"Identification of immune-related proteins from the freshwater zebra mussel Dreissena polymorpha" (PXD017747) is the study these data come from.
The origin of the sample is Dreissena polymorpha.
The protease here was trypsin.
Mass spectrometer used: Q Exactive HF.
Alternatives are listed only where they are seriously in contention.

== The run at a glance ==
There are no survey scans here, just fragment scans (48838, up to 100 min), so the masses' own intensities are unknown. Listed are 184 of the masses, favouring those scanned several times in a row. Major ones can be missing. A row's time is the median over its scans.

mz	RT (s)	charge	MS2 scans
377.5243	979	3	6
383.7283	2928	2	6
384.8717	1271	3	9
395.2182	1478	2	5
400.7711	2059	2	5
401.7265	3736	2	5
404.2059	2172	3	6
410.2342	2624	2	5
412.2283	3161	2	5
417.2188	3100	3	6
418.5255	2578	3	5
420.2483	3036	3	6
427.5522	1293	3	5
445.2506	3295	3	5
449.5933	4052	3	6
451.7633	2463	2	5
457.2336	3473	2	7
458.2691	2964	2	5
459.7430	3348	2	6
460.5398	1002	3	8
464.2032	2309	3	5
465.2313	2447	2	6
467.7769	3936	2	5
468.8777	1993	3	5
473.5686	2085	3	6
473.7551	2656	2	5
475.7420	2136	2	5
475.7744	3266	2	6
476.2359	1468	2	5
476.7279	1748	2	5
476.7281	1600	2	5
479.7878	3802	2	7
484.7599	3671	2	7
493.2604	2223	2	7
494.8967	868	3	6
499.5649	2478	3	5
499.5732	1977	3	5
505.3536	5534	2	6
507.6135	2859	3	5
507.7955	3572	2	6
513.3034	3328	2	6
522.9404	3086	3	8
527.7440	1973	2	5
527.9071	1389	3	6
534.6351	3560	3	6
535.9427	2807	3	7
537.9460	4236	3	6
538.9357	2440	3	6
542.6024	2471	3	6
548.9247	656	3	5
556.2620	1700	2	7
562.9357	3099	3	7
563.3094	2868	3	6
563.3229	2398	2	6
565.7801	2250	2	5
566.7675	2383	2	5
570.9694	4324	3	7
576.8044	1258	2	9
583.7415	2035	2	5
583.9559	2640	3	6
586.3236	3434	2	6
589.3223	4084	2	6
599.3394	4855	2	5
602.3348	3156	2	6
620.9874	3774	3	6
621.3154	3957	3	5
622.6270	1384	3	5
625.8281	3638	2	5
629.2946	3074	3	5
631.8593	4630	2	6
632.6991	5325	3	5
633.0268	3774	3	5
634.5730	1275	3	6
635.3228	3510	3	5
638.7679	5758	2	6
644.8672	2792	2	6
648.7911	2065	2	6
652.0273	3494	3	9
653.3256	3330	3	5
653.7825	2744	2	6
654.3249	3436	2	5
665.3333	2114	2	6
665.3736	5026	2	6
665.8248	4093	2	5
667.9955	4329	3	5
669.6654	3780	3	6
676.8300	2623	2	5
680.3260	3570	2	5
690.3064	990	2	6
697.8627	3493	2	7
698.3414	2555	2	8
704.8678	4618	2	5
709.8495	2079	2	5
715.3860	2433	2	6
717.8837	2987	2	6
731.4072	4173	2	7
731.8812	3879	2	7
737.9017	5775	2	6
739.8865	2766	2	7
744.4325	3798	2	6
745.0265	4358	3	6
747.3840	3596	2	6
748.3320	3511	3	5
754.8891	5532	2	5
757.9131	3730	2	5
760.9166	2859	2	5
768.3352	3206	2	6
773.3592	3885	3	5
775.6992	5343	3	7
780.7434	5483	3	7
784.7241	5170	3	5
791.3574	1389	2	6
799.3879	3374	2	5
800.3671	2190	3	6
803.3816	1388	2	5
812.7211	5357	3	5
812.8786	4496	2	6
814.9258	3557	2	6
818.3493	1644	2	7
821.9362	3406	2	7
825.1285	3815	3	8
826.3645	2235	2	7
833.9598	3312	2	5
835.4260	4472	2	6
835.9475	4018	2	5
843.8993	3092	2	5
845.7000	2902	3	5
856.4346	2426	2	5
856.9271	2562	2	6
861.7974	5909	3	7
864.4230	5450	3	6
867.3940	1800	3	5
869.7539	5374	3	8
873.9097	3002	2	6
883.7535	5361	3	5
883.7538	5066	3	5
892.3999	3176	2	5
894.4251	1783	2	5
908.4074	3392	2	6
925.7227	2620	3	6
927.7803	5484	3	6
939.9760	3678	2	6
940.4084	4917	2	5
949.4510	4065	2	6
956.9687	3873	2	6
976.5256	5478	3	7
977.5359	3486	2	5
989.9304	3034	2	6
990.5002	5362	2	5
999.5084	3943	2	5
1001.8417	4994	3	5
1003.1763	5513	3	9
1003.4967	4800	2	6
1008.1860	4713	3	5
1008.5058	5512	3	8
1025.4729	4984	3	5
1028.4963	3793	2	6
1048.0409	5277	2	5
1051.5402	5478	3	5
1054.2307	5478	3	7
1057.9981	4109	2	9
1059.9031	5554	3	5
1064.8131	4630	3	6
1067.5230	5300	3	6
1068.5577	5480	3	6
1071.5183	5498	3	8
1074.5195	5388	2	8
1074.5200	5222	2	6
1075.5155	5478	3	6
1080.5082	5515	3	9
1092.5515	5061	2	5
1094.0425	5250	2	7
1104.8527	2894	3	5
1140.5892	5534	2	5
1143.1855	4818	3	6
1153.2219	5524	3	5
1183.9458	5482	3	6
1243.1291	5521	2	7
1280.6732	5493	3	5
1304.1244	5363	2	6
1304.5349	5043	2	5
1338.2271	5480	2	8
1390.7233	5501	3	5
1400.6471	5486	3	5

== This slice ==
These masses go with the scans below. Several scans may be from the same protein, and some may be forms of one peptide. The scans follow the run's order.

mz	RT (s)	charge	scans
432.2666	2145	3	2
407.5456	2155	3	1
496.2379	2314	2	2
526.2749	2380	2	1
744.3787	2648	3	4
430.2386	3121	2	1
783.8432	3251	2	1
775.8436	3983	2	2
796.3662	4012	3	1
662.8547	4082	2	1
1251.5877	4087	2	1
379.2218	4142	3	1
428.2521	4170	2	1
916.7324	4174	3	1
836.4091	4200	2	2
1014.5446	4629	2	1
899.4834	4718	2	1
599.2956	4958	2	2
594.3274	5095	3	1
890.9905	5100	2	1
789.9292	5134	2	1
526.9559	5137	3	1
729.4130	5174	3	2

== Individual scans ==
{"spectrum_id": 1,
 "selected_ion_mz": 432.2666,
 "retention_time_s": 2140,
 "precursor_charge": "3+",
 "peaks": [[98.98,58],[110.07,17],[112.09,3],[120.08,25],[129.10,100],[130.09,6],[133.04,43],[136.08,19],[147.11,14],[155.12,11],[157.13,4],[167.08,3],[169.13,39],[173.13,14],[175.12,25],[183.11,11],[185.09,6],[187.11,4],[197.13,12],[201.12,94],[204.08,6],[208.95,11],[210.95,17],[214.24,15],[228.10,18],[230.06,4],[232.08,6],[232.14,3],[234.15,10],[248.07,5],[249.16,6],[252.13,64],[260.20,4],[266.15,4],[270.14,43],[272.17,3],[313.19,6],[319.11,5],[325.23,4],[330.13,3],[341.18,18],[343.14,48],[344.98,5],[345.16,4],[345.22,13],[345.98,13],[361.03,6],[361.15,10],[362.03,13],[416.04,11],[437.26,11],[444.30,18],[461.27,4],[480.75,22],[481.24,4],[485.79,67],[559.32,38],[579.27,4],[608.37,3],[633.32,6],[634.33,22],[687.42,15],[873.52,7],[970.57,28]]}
Peak annotations:
- 112.09: R-NH3 immonium
- 175.12: y1
- 232.14: y2
- 325.23: b3
- 345.22: y3
- 437.26: y8^2
- 444.30: y4
- 485.79: y9^2
- 559.32: y5
- 608.37: b6
- 687.42: y6
- 873.52: y8
- 970.57: y9
Match: KPVPSVKDVIGR - very strong
From: Dihydropyrimidine dehydrogenase [NADP(+)] (DPMN_064055, A0A9D4CCY5)

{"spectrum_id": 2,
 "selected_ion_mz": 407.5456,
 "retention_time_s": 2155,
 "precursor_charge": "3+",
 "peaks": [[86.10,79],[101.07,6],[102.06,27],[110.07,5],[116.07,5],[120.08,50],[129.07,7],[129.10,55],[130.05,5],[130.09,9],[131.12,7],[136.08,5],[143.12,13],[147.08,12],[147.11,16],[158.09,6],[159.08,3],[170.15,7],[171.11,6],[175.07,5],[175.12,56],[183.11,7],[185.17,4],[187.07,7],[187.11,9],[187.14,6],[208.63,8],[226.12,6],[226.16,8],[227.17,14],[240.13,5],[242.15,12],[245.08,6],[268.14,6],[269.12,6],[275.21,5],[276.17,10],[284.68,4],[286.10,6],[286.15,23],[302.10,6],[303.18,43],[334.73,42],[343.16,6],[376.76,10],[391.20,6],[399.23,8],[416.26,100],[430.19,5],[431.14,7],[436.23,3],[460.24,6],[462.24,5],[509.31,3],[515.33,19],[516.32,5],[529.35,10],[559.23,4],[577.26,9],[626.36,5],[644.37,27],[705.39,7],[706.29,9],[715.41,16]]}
Peak annotations:
- 86.10: L/I immonium
- 101.07: Q immonium
- 102.06: E immonium
- 120.08: F immonium
- 158.09: y1-NH3
- 159.08: internal-DA-CO
- 175.12: y1
- 187.07: internal-DA
- 208.63: y3^2
- 242.15: internal-LQ
- 245.08: internal-DE
- 276.17: b2
- 286.15: y2-NH3
- 302.10: internal-DAD
- 303.18: y2
- 391.20: b3
- 399.23: y3-NH3
- 416.26: y3
- 430.19: internal-KDAD
- 431.14: internal-DADE
- 462.24: b4
- 515.33: y4
- 577.26: b5
- 626.36: y5-H2O
- 644.37: y5
Match: FKDADEVLQR - very strong
From: Omega-crystallin (DPMN_137936, A0A9D4G6D6)

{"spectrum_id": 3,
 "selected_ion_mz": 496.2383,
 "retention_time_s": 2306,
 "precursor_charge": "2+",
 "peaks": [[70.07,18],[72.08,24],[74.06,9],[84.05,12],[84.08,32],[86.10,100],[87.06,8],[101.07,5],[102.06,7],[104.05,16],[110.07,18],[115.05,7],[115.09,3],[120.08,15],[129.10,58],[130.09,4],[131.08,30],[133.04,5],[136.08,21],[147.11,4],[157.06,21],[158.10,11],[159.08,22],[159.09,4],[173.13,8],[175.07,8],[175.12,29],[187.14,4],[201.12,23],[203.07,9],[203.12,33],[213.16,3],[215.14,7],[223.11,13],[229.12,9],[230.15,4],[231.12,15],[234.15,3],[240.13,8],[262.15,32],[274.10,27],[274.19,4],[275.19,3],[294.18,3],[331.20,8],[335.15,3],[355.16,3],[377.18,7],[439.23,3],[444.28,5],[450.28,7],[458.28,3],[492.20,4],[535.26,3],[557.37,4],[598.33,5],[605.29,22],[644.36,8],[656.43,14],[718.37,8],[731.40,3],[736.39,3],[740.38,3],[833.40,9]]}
Peak annotations:
- 86.10: L/I immonium
- 131.08: a2
- 159.08: b2
- 175.12: y1
- 262.15: y2
- 274.10: b3
- 377.18: y3
- 492.20: y4
- 605.29: y5
- 718.37: y6
- 833.40: y7
Match: SADILDDSR - very strong
From: Dihydropyrimidine dehydrogenase [NADP(+)] (DPMN_064055, A0A9D4CCY5)

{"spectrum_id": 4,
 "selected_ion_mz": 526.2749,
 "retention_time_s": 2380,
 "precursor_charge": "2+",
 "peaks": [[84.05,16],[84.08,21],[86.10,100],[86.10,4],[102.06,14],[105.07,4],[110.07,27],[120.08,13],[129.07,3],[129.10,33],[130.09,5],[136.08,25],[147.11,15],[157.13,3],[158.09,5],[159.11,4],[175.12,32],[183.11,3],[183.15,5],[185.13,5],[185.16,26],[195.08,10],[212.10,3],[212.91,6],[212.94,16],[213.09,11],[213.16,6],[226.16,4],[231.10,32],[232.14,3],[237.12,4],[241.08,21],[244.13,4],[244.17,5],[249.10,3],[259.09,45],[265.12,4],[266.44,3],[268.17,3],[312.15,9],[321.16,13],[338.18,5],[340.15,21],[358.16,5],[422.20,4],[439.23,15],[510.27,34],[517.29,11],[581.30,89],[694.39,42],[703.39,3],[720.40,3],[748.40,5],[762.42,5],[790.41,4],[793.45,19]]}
Peak annotations:
- 84.05: E-H2O immonium
- 86.10: L/I immonium
- 102.06: a1
- 136.08: Y immonium
- 157.13: internal-IA-CO
- 158.09: y1-NH3
- 175.12: y1
- 185.13: internal-IA
- 185.16: internal-VI-CO
- 213.16: internal-VI
- 231.10: a2
- 237.12: internal-TY-CO
- 241.08: b2-H2O
- 244.13: internal-AAT
- 259.09: b2
- 265.12: internal-TY
- 321.16: y2-NH3
- 338.18: y2
- 340.15: b3-H2O
- 358.16: b3
- 422.20: y3-NH3
- 439.23: y3
- 510.27: y4
- 581.30: y5
- 694.39: y6
- 793.45: y7
Match: EEVIAATYR - very strong
From: Dihydropyrimidine dehydrogenase [NADP(+)] (DPMN_064055, A0A9D4CCY5)

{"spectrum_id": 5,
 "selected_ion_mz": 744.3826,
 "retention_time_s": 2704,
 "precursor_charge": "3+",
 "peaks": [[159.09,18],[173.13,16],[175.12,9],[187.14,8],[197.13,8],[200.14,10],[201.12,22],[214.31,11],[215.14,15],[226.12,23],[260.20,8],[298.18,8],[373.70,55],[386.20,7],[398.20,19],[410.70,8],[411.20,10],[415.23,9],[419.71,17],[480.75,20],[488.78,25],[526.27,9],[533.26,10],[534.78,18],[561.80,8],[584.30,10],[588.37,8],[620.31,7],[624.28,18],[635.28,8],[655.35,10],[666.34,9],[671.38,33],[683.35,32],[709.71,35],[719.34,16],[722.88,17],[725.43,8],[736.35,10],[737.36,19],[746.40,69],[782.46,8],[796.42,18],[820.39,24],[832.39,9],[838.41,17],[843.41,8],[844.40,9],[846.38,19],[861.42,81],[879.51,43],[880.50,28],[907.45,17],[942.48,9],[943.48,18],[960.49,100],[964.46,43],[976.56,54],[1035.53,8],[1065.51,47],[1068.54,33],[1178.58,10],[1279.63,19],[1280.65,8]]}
Peak annotations:
- 410.70: b8-H2O^2
- 411.20: b8-H2O^2 13C
- 419.71: b8^2
- 533.26: y10^2
- 624.28: b6
- 719.34: b7-H2O
- 737.36: b7
- 820.39: b8-H2O
- 838.41: b8
- 907.45: y8
- 964.46: y9
- 1035.53: b10-NH3
- 1065.51: y10
- 1178.58: y11
- 1279.63: y12
Match: HGDVNTLTITLTGGGQTC(+57.02)TRK as its M+1 isotope - strong
From: Cytosolic fatty-acid binding proteins domain-containing protein (DPMN_011592, A0A9D4N4D6)

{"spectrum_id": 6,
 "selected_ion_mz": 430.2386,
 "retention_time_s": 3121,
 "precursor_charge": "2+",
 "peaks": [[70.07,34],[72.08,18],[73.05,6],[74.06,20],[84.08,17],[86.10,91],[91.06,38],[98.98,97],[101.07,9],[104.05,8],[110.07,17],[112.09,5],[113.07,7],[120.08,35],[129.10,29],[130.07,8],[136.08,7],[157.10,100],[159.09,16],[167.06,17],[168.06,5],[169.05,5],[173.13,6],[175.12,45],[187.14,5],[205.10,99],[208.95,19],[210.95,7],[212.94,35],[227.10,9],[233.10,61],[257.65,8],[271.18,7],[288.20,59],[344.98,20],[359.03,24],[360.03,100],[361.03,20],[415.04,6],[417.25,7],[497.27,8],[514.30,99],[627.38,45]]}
Peak annotations:
- 70.07: P immonium
- 74.06: a1
- 86.10: L/I immonium
- 104.05: M immonium
- 112.09: R-NH3 immonium
- 175.12: y1
- 205.10: a2
- 227.10: internal-PE
- 233.10: b2
- 257.65: y4^2
- 271.18: y2-NH3
- 288.20: y2
- 417.25: y3
- 497.27: y4-NH3
- 514.30: y4
- 627.38: y5
Match: TMLPEIR - very strong
From: Probable glycerol kinase (DPMN_031723, A0A9D4RIA3)

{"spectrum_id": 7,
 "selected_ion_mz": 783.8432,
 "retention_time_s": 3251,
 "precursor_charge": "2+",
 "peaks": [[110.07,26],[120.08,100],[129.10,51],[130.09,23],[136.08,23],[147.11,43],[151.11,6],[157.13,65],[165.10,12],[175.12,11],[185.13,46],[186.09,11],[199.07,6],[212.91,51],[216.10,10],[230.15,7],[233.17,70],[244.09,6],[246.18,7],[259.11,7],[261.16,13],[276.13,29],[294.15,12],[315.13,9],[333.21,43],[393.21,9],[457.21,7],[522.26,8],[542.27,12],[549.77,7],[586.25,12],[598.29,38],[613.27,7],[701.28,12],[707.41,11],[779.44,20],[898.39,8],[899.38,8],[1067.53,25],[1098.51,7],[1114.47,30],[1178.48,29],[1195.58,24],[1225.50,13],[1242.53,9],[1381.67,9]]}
Peak annotations:
- 120.08: F immonium
- 129.10: y1-H2O
- 130.09: y1-NH3
- 136.08: Y immonium
- 147.11: y1
- 230.15: y2-CH4SO
- 233.17: a2
- 261.16: b2
- 276.13: y2-H2O
- 294.15: y2
- 393.21: y3-CH4SO
- 457.21: y3
- 522.26: y4-CH4SO
- 586.25: y4
- 701.28: y5
- 898.39: y7-CH4SO
- 1114.47: y9-CH4SO
- 1178.48: y9
Match: IFQSENFDEYM(+15.99)K - very strong
From: Cytosolic fatty-acid binding proteins domain-containing protein (DPMN_011592, A0A9D4N4D6)

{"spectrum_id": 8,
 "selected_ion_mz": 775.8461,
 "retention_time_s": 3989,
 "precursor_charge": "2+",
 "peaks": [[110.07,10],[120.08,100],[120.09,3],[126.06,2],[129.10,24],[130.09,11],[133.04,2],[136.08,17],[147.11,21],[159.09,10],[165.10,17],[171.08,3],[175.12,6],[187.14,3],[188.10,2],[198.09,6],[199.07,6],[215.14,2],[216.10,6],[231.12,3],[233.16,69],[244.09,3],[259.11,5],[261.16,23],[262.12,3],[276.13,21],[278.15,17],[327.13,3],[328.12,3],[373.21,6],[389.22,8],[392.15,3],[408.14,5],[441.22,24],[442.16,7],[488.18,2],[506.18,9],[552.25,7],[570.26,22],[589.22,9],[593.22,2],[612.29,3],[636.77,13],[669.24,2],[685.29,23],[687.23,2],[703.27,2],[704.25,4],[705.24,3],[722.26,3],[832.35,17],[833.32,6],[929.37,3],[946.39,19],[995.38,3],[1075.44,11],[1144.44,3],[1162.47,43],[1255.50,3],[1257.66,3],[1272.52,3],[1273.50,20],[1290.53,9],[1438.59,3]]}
Against scan 7, this peptide measures about 15.99 Da lighter. The peaks in common include scan 7's b2 and y1. Shifted by that mass: that scan's y2 to 278.15, y3 to 441.22, y4 to 570.26, y5 to 685.29, y9 to 1162.47.
Peak annotations:
- 120.08: F immonium
- 129.10: y1-H2O
- 130.09: y1-NH3
- 136.08: Y immonium
- 147.11: y1
- 188.10: internal-QS-CO
- 198.09: internal-QS-H2O
- 216.10: internal-QS
- 233.16: a2
- 244.09: internal-EN
- 261.16: b2
- 262.12: internal-NF
- 276.13: internal-FQ
- 278.15: y2
- 389.22: b3
- 392.15: internal-FDE
- 408.14: internal-DEY
- 441.22: y3
- 506.18: internal-ENFD
- 552.25: y4-H2O
- 570.26: y4
- 636.77: y10-H2O^2
- 685.29: y5
- 832.35: y6
- 929.37: y7-NH3
- 946.39: y7
- 1075.44: y8
- 1162.47: y9
- 1272.52: y10-H2O
- 1273.50: y10-NH3
- 1290.53: y10
Match: IFQSENFDEYMK - very strong
From: Cytosolic fatty-acid binding proteins domain-containing protein (DPMN_011592, A0A9D4N4D6)

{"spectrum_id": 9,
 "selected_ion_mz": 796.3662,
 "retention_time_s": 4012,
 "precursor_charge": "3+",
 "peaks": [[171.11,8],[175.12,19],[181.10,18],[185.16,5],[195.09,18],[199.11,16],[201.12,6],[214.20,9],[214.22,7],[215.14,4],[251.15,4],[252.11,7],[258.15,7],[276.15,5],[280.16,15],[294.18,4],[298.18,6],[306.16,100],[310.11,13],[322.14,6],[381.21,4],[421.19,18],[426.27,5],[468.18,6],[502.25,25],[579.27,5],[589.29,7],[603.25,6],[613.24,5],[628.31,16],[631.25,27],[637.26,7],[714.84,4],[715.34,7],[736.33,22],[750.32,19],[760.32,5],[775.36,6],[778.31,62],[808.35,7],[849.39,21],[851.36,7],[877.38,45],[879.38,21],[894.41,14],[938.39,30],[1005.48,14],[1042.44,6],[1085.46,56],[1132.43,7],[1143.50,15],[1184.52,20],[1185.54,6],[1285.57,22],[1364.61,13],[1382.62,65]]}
Peak annotations:
- 171.11: internal-PT-CO
- 175.12: y1
- 181.10: internal-PT-H2O
- 195.09: b2
- 199.11: internal-PT
- 201.12: internal-TV
- 280.16: internal-PTV-H2O
- 298.18: internal-PTV
- 306.16: y2
- 310.11: b3
- 322.14: internal-TGY
- 421.19: y3
- 426.27: internal-VKPT
- 468.18: b5
- 603.25: a6
- 613.24: b6-H2O
- 631.25: b6
- 637.26: y5
- 736.33: y6
- 750.32: a7
- 778.31: b7
- 849.39: a8
- 851.36: y7
- 877.38: b8
- 938.39: y8
- 1005.48: b9
- 1085.46: y9
- 1184.52: y10
- 1285.57: y11
- 1364.61: y12-H2O
- 1382.62: y12
Match: HGDTGYFVKPTVFSDVTDDMR - strong
From: Omega-crystallin (DPMN_137936, A0A9D4G6D6)

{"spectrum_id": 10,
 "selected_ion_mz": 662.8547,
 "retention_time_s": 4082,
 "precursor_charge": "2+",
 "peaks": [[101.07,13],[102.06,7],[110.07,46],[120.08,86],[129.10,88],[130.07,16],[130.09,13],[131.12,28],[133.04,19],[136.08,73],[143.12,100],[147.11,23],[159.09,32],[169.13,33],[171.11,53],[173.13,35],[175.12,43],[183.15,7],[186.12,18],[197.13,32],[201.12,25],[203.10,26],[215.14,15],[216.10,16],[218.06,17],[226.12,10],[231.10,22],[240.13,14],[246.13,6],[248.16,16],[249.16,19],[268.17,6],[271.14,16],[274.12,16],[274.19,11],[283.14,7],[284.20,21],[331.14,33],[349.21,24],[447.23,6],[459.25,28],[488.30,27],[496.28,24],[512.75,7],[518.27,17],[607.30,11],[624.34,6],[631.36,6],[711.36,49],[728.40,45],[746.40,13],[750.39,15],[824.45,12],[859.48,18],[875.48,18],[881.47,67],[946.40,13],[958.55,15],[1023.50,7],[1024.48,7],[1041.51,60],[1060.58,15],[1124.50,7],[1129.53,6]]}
Peak annotations:
- 101.07: Q immonium
- 120.08: F immonium
- 129.10: y1-H2O
- 130.09: y1-NH3
- 133.04: C(cam) immonium
- 143.12: a2
- 147.11: y1
- 171.11: b2
- 248.16: y2
- 284.20: b3
- 331.14: internal-IC(+57.02)G
- 349.21: y3
- 496.28: y4
- 512.75: y9-NH3^2
- 607.30: y5-NH3
- 624.34: y5
- 711.36: y6
- 824.45: y7
- 881.47: y8
- 1023.50: y9-H2O
- 1024.48: y9-NH3
- 1041.51: y9
Match: GIIC(+57.02)GLSQFTTK - strong
From: Probable glycerol kinase (DPMN_031723, A0A9D4RIA3)

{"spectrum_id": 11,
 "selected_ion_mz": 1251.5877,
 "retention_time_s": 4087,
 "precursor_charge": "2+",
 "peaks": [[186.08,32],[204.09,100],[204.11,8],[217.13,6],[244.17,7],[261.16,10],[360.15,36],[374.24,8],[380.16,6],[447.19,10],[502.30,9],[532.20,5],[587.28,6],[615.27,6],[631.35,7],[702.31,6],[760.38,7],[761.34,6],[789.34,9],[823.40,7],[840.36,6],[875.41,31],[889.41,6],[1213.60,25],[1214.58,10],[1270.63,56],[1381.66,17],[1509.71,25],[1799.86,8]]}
Peak annotations:
- 261.16: y2
- 360.15: internal-DPF
- 374.24: y3
- 447.19: internal-PFDS
- 502.30: y4
- 587.28: b6
- 631.35: y5
- 702.31: b7
- 760.38: y6
- 761.34: a8
- 789.34: b8
- 875.41: y7
- 1213.60: y10
- 1270.63: y11
- 1381.66: y12-NH3
- 1509.71: y13-NH3
- 1799.86: y16
Match: AVGDPFDSSVQQGPQIDEEQLNK as its M+1 isotope - strong or AVGDPFDSSVQ(+0.98)QGPQIDEEQLNK - very weak
The 1 Da shift has two readings: isotope or deamidation.
From: Omega-crystallin (DPMN_137936, A0A9D4G6D6)

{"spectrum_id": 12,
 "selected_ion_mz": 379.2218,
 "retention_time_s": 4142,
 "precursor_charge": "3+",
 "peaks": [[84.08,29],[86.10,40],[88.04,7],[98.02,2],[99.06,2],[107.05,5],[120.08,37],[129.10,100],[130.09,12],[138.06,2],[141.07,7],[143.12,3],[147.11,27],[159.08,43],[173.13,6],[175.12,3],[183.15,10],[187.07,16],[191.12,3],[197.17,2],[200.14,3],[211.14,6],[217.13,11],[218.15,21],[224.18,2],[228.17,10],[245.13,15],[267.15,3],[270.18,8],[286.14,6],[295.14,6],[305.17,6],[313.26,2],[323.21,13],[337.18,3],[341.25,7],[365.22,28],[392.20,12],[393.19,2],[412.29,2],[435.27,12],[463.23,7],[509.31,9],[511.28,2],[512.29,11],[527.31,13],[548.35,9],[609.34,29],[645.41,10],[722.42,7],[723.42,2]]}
Peak annotations:
- 84.08: K-NH3 immonium
- 86.10: L/I immonium
- 88.04: a1
- 120.08: F immonium
- 129.10: y1-H2O
- 130.09: y1-NH3
- 147.11: y1
- 159.08: a2
- 183.15: internal-IP-CO
- 187.07: b2
- 200.14: y2-H2O
- 211.14: internal-IP
- 217.13: internal-PF-CO
- 218.15: y2
- 228.17: internal-VK
- 245.13: internal-PF
- 267.15: internal-FF-CO
- 286.14: b3
- 295.14: internal-FF
- 305.17: y5^2
- 341.25: internal-VKI
- 365.22: y3
- 392.20: internal-PFF
- 412.29: internal-AVKI
- 463.23: internal-PFFA
- 509.31: b5-H2O
- 512.29: y4
- 527.31: b5
- 609.34: y5
- 722.42: y6
Match: DAVKIPFFAK - very strong
From: Dihydropyrimidine dehydrogenase [NADP(+)] (DPMN_064055, A0A9D4CCY5)

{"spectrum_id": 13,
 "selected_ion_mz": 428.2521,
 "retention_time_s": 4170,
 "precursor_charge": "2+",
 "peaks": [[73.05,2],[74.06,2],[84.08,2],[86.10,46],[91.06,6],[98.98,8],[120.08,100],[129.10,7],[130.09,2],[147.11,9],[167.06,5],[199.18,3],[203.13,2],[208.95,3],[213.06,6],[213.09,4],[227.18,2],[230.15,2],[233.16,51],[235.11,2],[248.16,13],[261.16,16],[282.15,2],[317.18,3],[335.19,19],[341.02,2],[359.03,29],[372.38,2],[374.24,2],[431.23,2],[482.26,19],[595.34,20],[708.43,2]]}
Peak annotations:
- 74.06: T immonium
- 84.08: K-NH3 immonium
- 86.10: L/I immonium
- 120.08: F immonium
- 129.10: y1-H2O
- 130.09: y1-NH3
- 147.11: y1
- 199.18: internal-LI-CO
- 227.18: internal-LI
- 230.15: y2-H2O
- 233.16: a2
- 235.11: internal-FS
- 248.16: y2
- 261.16: b2
- 317.18: y3-H2O
- 335.19: y3
- 374.24: b3
- 482.26: y4
- 595.34: y5
- 708.43: y6
Match: FLIFSTK - very strong
From: Probable glycerol kinase (DPMN_031723, A0A9D4RIA3)

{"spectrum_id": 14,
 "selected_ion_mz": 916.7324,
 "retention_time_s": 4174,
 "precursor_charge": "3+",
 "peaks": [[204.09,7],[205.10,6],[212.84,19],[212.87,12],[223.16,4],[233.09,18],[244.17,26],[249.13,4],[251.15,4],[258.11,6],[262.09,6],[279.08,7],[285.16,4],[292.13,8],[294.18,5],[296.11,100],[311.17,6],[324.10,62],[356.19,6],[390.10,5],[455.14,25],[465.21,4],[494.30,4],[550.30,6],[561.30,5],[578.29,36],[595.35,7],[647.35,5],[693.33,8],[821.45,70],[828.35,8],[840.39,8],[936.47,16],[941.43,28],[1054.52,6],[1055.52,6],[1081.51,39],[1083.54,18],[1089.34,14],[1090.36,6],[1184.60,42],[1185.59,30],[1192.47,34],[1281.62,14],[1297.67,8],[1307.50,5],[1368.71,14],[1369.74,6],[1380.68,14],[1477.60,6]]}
Peak annotations:
- 223.16: internal-HL-CO
- 233.09: internal-MT
- 244.17: y2
- 251.15: internal-HL
- 262.09: internal-TC(+57.02)
- 292.13: internal-YQ
- 296.11: a2
- 324.10: b2
- 455.14: b3
- 465.21: internal-PETH
- 494.30: y4
- 578.29: internal-PETHL
- 595.35: y5
- 821.45: y7
- 936.47: y8
- 1083.54: y9
- 1089.34: b9
- 1184.60: y10
- 1297.67: y11
- 1368.71: y12
Match: C(+57.02)YMTC(+57.02)NDSGYQAITFDPETHLPK - very strong
From: Dihydropyrimidine dehydrogenase [NADP(+)] (DPMN_064055, A0A9D4CCY5)

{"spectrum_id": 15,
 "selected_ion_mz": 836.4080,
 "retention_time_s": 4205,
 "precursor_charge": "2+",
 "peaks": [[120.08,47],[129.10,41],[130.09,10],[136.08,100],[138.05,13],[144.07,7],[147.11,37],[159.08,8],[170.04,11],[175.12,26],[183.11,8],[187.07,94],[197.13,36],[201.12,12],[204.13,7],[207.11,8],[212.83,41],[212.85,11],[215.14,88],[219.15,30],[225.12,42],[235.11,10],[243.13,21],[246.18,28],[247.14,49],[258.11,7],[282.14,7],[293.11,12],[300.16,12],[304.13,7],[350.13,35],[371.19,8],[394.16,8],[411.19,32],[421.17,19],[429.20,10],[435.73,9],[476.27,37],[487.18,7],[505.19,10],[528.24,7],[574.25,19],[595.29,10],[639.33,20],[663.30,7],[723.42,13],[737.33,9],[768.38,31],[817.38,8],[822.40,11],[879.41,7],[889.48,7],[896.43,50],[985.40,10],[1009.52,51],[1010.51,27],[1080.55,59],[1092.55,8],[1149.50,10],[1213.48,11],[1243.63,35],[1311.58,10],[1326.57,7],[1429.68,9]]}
Peak annotations:
- 129.10: y1-H2O
- 130.09: y1-NH3
- 136.08: Y immonium
- 147.11: y1
- 159.08: internal-GE-CO
- 187.07: internal-GE
- 207.11: internal-YA-CO
- 215.14: a2
- 225.12: b2-H2O
- 235.11: internal-YA
- 243.13: b2
- 246.18: y2
- 258.11: internal-QE
- 282.14: b3-H2O
- 293.11: internal-EY
- 300.16: b3
- 350.13: internal-GEY
- 371.19: internal-LQE
- 411.19: b4-H2O
- 421.17: internal-QEY
- 429.20: b4
- 476.27: y4
- 574.25: b5-H2O
- 639.33: y5
- 663.30: b6
- 768.38: y6
- 879.41: y7-NH3
- 896.43: y7
- 1009.52: y8
- 1080.55: y9
- 1243.63: y10
- 1429.68: y12
Match: ELGEYALQEYTEVK - very strong
From: Omega-crystallin (DPMN_137936, A0A9D4G6D6)

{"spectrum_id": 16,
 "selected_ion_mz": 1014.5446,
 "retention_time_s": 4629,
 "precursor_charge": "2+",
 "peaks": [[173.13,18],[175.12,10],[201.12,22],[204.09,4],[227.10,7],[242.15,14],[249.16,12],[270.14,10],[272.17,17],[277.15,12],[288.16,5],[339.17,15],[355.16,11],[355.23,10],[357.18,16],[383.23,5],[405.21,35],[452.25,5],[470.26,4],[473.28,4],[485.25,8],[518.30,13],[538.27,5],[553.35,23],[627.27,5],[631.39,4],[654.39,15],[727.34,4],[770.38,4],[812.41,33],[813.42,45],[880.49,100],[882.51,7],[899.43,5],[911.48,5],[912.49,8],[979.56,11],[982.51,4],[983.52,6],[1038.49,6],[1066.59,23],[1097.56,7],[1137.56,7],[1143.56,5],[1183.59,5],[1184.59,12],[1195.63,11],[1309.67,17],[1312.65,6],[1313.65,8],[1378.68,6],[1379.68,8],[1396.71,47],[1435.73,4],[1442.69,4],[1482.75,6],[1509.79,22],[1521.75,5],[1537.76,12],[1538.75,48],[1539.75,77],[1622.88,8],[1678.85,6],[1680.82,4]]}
Peak annotations:
- 173.13: internal-LS-CO
- 175.12: y1
- 201.12: internal-LS
- 227.10: internal-PE
- 242.15: internal-LQ
- 249.16: a2
- 270.14: internal-TPA
- 272.17: y2
- 277.15: b2
- 355.23: internal-LQL
- 383.23: internal-TPAL
- 405.21: b3
- 518.30: b4
- 553.35: y5
- 631.39: b5
- 654.39: y6
- 880.49: y8
- 979.56: y9
- 1066.59: y10
- 1195.63: y11
- 1309.67: y12
- 1378.68: y13-H2O
- 1379.68: y13-NH3
- 1396.71: y13
- 1509.79: y14
- 1622.88: y15
Match: YLQLLSNESVPETPALPR as its M+1 isotope - very strong
From: Dihydropyrimidine dehydrogenase [NADP(+)] (DPMN_064055, A0A9D4CCY5)

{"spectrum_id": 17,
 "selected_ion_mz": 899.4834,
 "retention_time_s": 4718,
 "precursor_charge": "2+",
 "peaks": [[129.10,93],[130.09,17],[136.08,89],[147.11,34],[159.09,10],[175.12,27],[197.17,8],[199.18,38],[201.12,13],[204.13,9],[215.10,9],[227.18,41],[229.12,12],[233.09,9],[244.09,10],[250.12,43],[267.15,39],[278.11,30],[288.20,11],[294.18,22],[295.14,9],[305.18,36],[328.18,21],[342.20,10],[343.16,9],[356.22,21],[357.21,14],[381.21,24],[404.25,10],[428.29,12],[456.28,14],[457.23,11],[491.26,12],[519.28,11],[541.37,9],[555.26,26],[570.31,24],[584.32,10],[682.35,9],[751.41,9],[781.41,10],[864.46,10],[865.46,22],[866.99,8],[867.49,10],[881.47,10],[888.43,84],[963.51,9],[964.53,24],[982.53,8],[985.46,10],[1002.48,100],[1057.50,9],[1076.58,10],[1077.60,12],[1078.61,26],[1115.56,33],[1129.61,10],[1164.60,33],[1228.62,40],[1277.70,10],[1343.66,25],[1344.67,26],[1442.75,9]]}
Peak annotations:
- 129.10: y1-H2O
- 130.09: y1-NH3
- 147.11: y1
- 294.18: y2
- 357.21: b3
- 428.29: a4
- 456.28: b4
- 491.26: y4-CH4SO
- 555.26: y4
- 751.41: y6-CH4SO
- 964.53: b9-H2O
- 1129.61: b10
- 1164.60: y10-CH4SO
- 1228.62: y10
- 1277.70: y11-CH4SO
Match: KLDVLANDLFINM(+15.99)FK as its M+1 isotope - strong
From: Fructose-1,6-bisphosphatase isozyme 2 (DPMN_109668, A0A9D4KB41)

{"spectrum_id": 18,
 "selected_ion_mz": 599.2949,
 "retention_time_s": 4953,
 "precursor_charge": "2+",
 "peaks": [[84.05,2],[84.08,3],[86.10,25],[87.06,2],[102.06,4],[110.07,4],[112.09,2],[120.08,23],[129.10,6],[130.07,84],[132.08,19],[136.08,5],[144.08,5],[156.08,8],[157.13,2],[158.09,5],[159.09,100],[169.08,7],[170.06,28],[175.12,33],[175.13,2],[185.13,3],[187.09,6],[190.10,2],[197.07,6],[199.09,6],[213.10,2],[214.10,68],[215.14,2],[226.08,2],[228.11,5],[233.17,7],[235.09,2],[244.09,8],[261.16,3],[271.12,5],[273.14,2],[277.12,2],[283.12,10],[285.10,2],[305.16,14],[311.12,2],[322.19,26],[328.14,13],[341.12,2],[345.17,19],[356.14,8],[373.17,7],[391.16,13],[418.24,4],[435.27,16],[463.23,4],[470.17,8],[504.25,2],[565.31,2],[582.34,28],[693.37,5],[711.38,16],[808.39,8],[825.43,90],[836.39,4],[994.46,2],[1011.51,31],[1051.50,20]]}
Peak annotations: none made
Match: unidentified

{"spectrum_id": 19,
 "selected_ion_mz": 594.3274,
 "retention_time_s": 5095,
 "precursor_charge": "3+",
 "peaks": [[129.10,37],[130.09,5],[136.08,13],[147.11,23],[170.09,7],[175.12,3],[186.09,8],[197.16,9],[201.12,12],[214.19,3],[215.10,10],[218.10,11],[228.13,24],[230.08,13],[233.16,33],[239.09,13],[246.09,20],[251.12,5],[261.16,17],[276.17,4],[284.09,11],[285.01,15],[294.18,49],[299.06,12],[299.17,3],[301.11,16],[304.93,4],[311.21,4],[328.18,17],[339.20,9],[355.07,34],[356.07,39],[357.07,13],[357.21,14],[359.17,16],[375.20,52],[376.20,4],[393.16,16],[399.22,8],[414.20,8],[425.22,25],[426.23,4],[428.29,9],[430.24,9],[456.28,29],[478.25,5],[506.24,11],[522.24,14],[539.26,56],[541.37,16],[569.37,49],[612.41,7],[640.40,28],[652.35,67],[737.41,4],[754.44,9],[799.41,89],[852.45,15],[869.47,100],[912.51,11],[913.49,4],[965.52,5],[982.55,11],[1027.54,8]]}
Peak annotations:
- 129.10: y1-H2O
- 130.09: y1-NH3
- 147.11: y1
- 186.09: internal-AN
- 214.19: a2
- 215.10: internal-DV
- 218.10: internal-NM-CO
- 228.13: internal-IN
- 230.08: internal-ND
- 233.16: internal-LF-CO
- 246.09: internal-NM
- 261.16: internal-LF
- 276.17: y2-H2O
- 294.18: y2
- 299.17: internal-LAN
- 301.11: internal-AND
- 328.18: internal-LDV
- 339.20: b3-H2O
- 357.21: b3
- 359.17: internal-INM
- 375.20: internal-FIN
- 393.16: internal-NMF
- 399.22: internal-DVLA
- 414.20: internal-LAND
- 425.22: y3
- 426.23: b8-H2O^2
- 428.29: a4
- 456.28: b4
- 506.24: internal-FINM
- 522.24: y4-NH3
- 539.26: y4
- 541.37: a5
- 569.37: b5
- 612.41: a6
- 640.40: b6
- 652.35: y5
- 737.41: b7-NH3
- 754.44: b7
- 799.41: y6
- 852.45: b8-NH3
- 869.47: b8
- 912.51: y7
- 965.52: b9-NH3
- 982.55: b9
Match: KLDVLANDLFINMFK - very strong
From: Fructose-1,6-bisphosphatase isozyme 2 (DPMN_109668, A0A9D4KB41)

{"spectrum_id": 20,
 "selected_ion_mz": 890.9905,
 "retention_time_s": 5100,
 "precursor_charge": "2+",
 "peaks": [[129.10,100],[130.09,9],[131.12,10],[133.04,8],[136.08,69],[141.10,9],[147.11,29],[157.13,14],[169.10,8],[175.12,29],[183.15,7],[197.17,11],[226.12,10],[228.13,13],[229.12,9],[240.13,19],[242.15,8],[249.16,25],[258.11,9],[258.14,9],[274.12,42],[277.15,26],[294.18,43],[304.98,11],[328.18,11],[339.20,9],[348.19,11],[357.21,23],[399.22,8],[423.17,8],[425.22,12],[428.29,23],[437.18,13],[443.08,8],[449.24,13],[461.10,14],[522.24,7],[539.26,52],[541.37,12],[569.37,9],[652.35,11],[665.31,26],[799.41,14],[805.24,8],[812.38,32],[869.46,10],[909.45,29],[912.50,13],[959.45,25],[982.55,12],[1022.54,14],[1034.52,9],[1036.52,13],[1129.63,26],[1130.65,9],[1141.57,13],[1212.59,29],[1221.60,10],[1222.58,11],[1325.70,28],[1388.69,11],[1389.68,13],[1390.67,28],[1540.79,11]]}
Same neutral mass as scan 19, at another charge and at about the same time. The peaks in common include that scan's b9, y1, y2, y3, y4, y5, y6 and y7.
Peak annotations:
- 129.10: y1-H2O
- 130.09: y1-NH3
- 147.11: y1
- 277.15: y2-NH3
- 294.18: y2
- 328.18: internal-LDV
- 339.20: b3-H2O
- 357.21: b3
- 399.22: internal-DVLA
- 425.22: y3
- 522.24: y4-NH3
- 539.26: y4
- 541.37: a5
- 569.37: b5
- 652.35: y5
- 799.41: y6
- 869.46: b8
- 912.50: y7
- 982.55: b9
- 1129.63: b10
- 1141.57: y9
- 1212.59: y10
- 1325.70: y11
Match: KLDVLANDLFINMFK - very strong
From: Fructose-1,6-bisphosphatase isozyme 2 (DPMN_109668, A0A9D4KB41)

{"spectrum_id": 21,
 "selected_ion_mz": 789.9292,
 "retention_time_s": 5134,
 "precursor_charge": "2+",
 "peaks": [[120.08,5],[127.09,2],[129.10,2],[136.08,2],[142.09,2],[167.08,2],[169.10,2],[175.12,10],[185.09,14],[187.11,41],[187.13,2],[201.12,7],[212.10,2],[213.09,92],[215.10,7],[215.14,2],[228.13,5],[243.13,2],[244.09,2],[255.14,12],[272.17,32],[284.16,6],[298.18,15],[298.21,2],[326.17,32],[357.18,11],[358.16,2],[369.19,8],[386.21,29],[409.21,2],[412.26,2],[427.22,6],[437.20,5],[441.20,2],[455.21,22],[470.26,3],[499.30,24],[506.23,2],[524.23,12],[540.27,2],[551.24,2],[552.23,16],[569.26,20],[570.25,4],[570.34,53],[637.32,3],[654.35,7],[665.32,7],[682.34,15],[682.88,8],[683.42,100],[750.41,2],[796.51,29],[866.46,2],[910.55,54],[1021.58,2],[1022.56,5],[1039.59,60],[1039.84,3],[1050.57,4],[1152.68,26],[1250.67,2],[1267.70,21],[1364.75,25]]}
Peak annotations:
- 175.12: y1
- 185.09: internal-PD-CO
- 187.11: a2
- 212.10: internal-NP
- 213.09: internal-PD
- 215.10: b2
- 215.14: internal-IE-CO
- 228.13: internal-NI
- 243.13: internal-IE
- 244.09: internal-EN
- 255.14: y2-NH3
- 272.17: y2
- 284.16: a3
- 298.21: internal-ILA
- 326.17: internal-PDI
- 357.18: internal-IEN
- 358.16: internal-DIE
- 369.19: y3-NH3
- 386.21: y3
- 412.26: internal-NILA
- 455.21: internal-PDIE
- 470.26: internal-IENI
- 499.30: y4
- 540.27: b5
- 569.26: internal-PDIEN
- 570.34: y5
- 682.34: internal-PDIENI
- 682.88: y12^2
- 683.42: y6
- 796.51: y7
- 910.55: y8
- 1021.58: y9-H2O
- 1022.56: y9-NH3
- 1039.59: y9
- 1152.68: y10
- 1250.67: y11-NH3
- 1267.70: y11
- 1364.75: y12
Match: DVPDIENILALNPR - very strong
From: Dihydropyrimidine dehydrogenase [NADP(+)] (DPMN_064055, A0A9D4CCY5)

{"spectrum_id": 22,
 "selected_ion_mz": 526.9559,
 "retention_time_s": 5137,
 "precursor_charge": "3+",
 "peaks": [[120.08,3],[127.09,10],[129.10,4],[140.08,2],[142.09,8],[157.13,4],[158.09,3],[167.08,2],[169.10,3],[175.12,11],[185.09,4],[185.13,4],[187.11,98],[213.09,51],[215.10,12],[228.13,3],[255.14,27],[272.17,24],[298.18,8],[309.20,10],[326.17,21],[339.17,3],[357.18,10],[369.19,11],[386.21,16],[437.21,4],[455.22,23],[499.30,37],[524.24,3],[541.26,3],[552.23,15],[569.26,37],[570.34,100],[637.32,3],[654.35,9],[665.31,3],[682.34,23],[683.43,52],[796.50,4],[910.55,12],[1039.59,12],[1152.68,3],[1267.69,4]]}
Same neutral mass as scan 21, at another charge and at about the same time. The peaks in common include scan 21's y4, y5, y6, y7, y8, y9, y10 and y11.
Peak annotations:
- 157.13: internal-LA-CO
- 158.09: y1-NH3
- 175.12: y1
- 185.09: internal-PD-CO
- 185.13: internal-LA
- 187.11: a2
- 213.09: internal-PD
- 215.10: b2
- 228.13: internal-NI
- 255.14: y2-NH3
- 272.17: y2
- 326.17: internal-PDI
- 339.17: internal-IEN-H2O
- 357.18: internal-IEN
- 369.19: y3-NH3
- 386.21: y3
- 455.22: internal-PDIE
- 499.30: y4
- 569.26: internal-PDIEN
- 570.34: y5
- 682.34: internal-PDIENI
- 683.43: y6
- 796.50: y7
- 910.55: y8
- 1039.59: y9
- 1152.68: y10
- 1267.69: y11
Match: DVPDIENILALNPR - very strong
From: Dihydropyrimidine dehydrogenase [NADP(+)] (DPMN_064055, A0A9D4CCY5)

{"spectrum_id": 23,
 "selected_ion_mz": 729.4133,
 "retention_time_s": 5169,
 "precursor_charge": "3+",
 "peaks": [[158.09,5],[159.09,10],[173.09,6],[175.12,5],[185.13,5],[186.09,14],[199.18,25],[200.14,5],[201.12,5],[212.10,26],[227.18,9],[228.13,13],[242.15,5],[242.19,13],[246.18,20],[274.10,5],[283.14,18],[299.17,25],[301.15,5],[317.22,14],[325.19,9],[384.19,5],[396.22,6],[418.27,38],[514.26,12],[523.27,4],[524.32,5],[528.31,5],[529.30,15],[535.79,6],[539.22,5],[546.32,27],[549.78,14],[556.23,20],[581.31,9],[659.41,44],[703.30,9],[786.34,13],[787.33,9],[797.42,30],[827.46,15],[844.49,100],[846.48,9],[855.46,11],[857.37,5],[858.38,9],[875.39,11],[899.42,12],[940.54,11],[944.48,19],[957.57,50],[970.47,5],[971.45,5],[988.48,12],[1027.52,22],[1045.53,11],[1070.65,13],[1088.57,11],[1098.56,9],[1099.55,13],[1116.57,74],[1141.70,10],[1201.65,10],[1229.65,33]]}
Peak annotations:
- 158.09: internal-NA-CO
- 173.09: internal-AT
- 185.13: internal-AL
- 186.09: internal-NA
- 199.18: internal-LI-CO
- 200.14: internal-IN-CO
- 201.12: y4-NH3^2
- 212.10: internal-PN
- 227.18: internal-LI
- 228.13: internal-IN
- 242.15: internal-LQ
- 242.19: b2
- 246.18: y2
- 274.10: internal-TGD
- 283.14: internal-PNA
- 299.17: internal-INA
- 301.15: internal-QTA
- 317.22: y3
- 325.19: internal-LPN
- 384.19: internal-PNAT
- 396.22: internal-LPNA
- 418.27: y4
- 514.26: b10-H2O^2
- 523.27: b10^2
- 524.32: b5
- 529.30: y5-NH3
- 546.32: y5
- 549.78: b11-H2O^2
- 556.23: internal-PNATGD
- 659.41: y6
- 797.42: b8
- 827.46: y8-NH3
- 844.49: y8
- 940.54: y9-NH3
- 944.48: b9
- 957.57: y9
- 1027.52: b10-H2O
- 1045.53: b10
- 1070.65: y10
- 1088.57: a11
- 1098.56: b11-H2O
- 1116.57: b11
- 1141.70: y11
- 1201.65: a12
- 1229.65: b12
Match: KLPNATGDFTALINALQTAVK - very strong
From: Fructose-1,6-bisphosphatase isozyme 2 (DPMN_109668, A0A9D4KB41)

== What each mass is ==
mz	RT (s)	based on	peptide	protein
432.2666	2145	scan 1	KPVPSVKDVIGR	Dihydropyrimidine dehydrogenase [NADP(+)] (A0A9D4CCY5)
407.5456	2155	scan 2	FKDADEVLQR	Omega-crystallin (A0A9D4G6D6)
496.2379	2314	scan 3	SADILDDSR	Dihydropyrimidine dehydrogenase [NADP(+)] (A0A9D4CCY5)
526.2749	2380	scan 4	EEVIAATYR	Dihydropyrimidine dehydrogenase [NADP(+)] (A0A9D4CCY5)
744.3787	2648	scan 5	HGDVNTLTITLTGGGQTC(+57.02)TRK as its M+1 isotope	Cytosolic fatty-acid binding proteins domain-containing protein (A0A9D4N4D6)
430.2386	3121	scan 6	TMLPEIR	Probable glycerol kinase (A0A9D4RIA3)
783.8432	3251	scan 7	IFQSENFDEYM(+15.99)K	Cytosolic fatty-acid binding proteins domain-containing protein (A0A9D4N4D6)
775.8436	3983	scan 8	IFQSENFDEYMK	Cytosolic fatty-acid binding proteins domain-containing protein (A0A9D4N4D6)
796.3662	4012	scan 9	HGDTGYFVKPTVFSDVTDDMR	Omega-crystallin (A0A9D4G6D6)
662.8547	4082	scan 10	GIIC(+57.02)GLSQFTTK	Probable glycerol kinase (A0A9D4RIA3)
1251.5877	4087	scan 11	AVGDPFDSSVQQGPQIDEEQLNK as its M+1 isotope	Omega-crystallin (A0A9D4G6D6)
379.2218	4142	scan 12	DAVKIPFFAK	Dihydropyrimidine dehydrogenase [NADP(+)] (A0A9D4CCY5)
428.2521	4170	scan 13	FLIFSTK	Probable glycerol kinase (A0A9D4RIA3)
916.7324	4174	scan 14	C(+57.02)YMTC(+57.02)NDSGYQAITFDPETHLPK	Dihydropyrimidine dehydrogenase [NADP(+)] (A0A9D4CCY5)
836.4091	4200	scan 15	ELGEYALQEYTEVK	Omega-crystallin (A0A9D4G6D6)
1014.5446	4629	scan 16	YLQLLSNESVPETPALPR as its M+1 isotope	Dihydropyrimidine dehydrogenase [NADP(+)] (A0A9D4CCY5)
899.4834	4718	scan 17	KLDVLANDLFINM(+15.99)FK as its M+1 isotope	Fructose-1,6-bisphosphatase isozyme 2 (A0A9D4KB41)
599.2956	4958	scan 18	unknown	-
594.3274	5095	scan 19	KLDVLANDLFINMFK	Fructose-1,6-bisphosphatase isozyme 2 (A0A9D4KB41)
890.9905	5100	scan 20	KLDVLANDLFINMFK	Fructose-1,6-bisphosphatase isozyme 2 (A0A9D4KB41)
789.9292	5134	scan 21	DVPDIENILALNPR	Dihydropyrimidine dehydrogenase [NADP(+)] (A0A9D4CCY5)
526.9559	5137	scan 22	DVPDIENILALNPR	Dihydropyrimidine dehydrogenase [NADP(+)] (A0A9D4CCY5)
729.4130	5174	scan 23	KLPNATGDFTALINALQTAVK	Fructose-1,6-bisphosphatase isozyme 2 (A0A9D4KB41)

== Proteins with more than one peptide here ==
- Scans 1, 3, 4, 12, 14, 16, 21 and 22: 7 peptides of Dihydropyrimidine dehydrogenase [NADP(+)] (DPMN_064055, A0A9D4CCY5). These scans cover residues 8-21, 506-523, 700-709, 887-904, 917-928 and 960-982 of its 1033 residues.
- Scans 2, 9, 11 and 15: 4 peptides of Omega-crystallin (DPMN_137936, A0A9D4G6D6). These scans cover residues 322-344, 366-386, 402-411 and 468-481 of its 492 residues.
- Scans 5, 7 and 8: 2 peptides of Cytosolic fatty-acid binding proteins domain-containing protein (DPMN_011592, A0A9D4N4D6). These scans cover residues 10-21 and 112-132 of its 136 residues.
- Scans 6, 10 and 13: 3 peptides of Probable glycerol kinase (DPMN_031723, A0A9D4RIA3). These scans cover residues 20-26, 224-230 and 374-385 of its 453 residues.
- Scans 17, 19, 20 and 23: 2 peptides of Fructose-1,6-bisphosphatase isozyme 2 (DPMN_109668, A0A9D4KB41). These scans cover residues 27-47 and 77-91 of its 340 residues.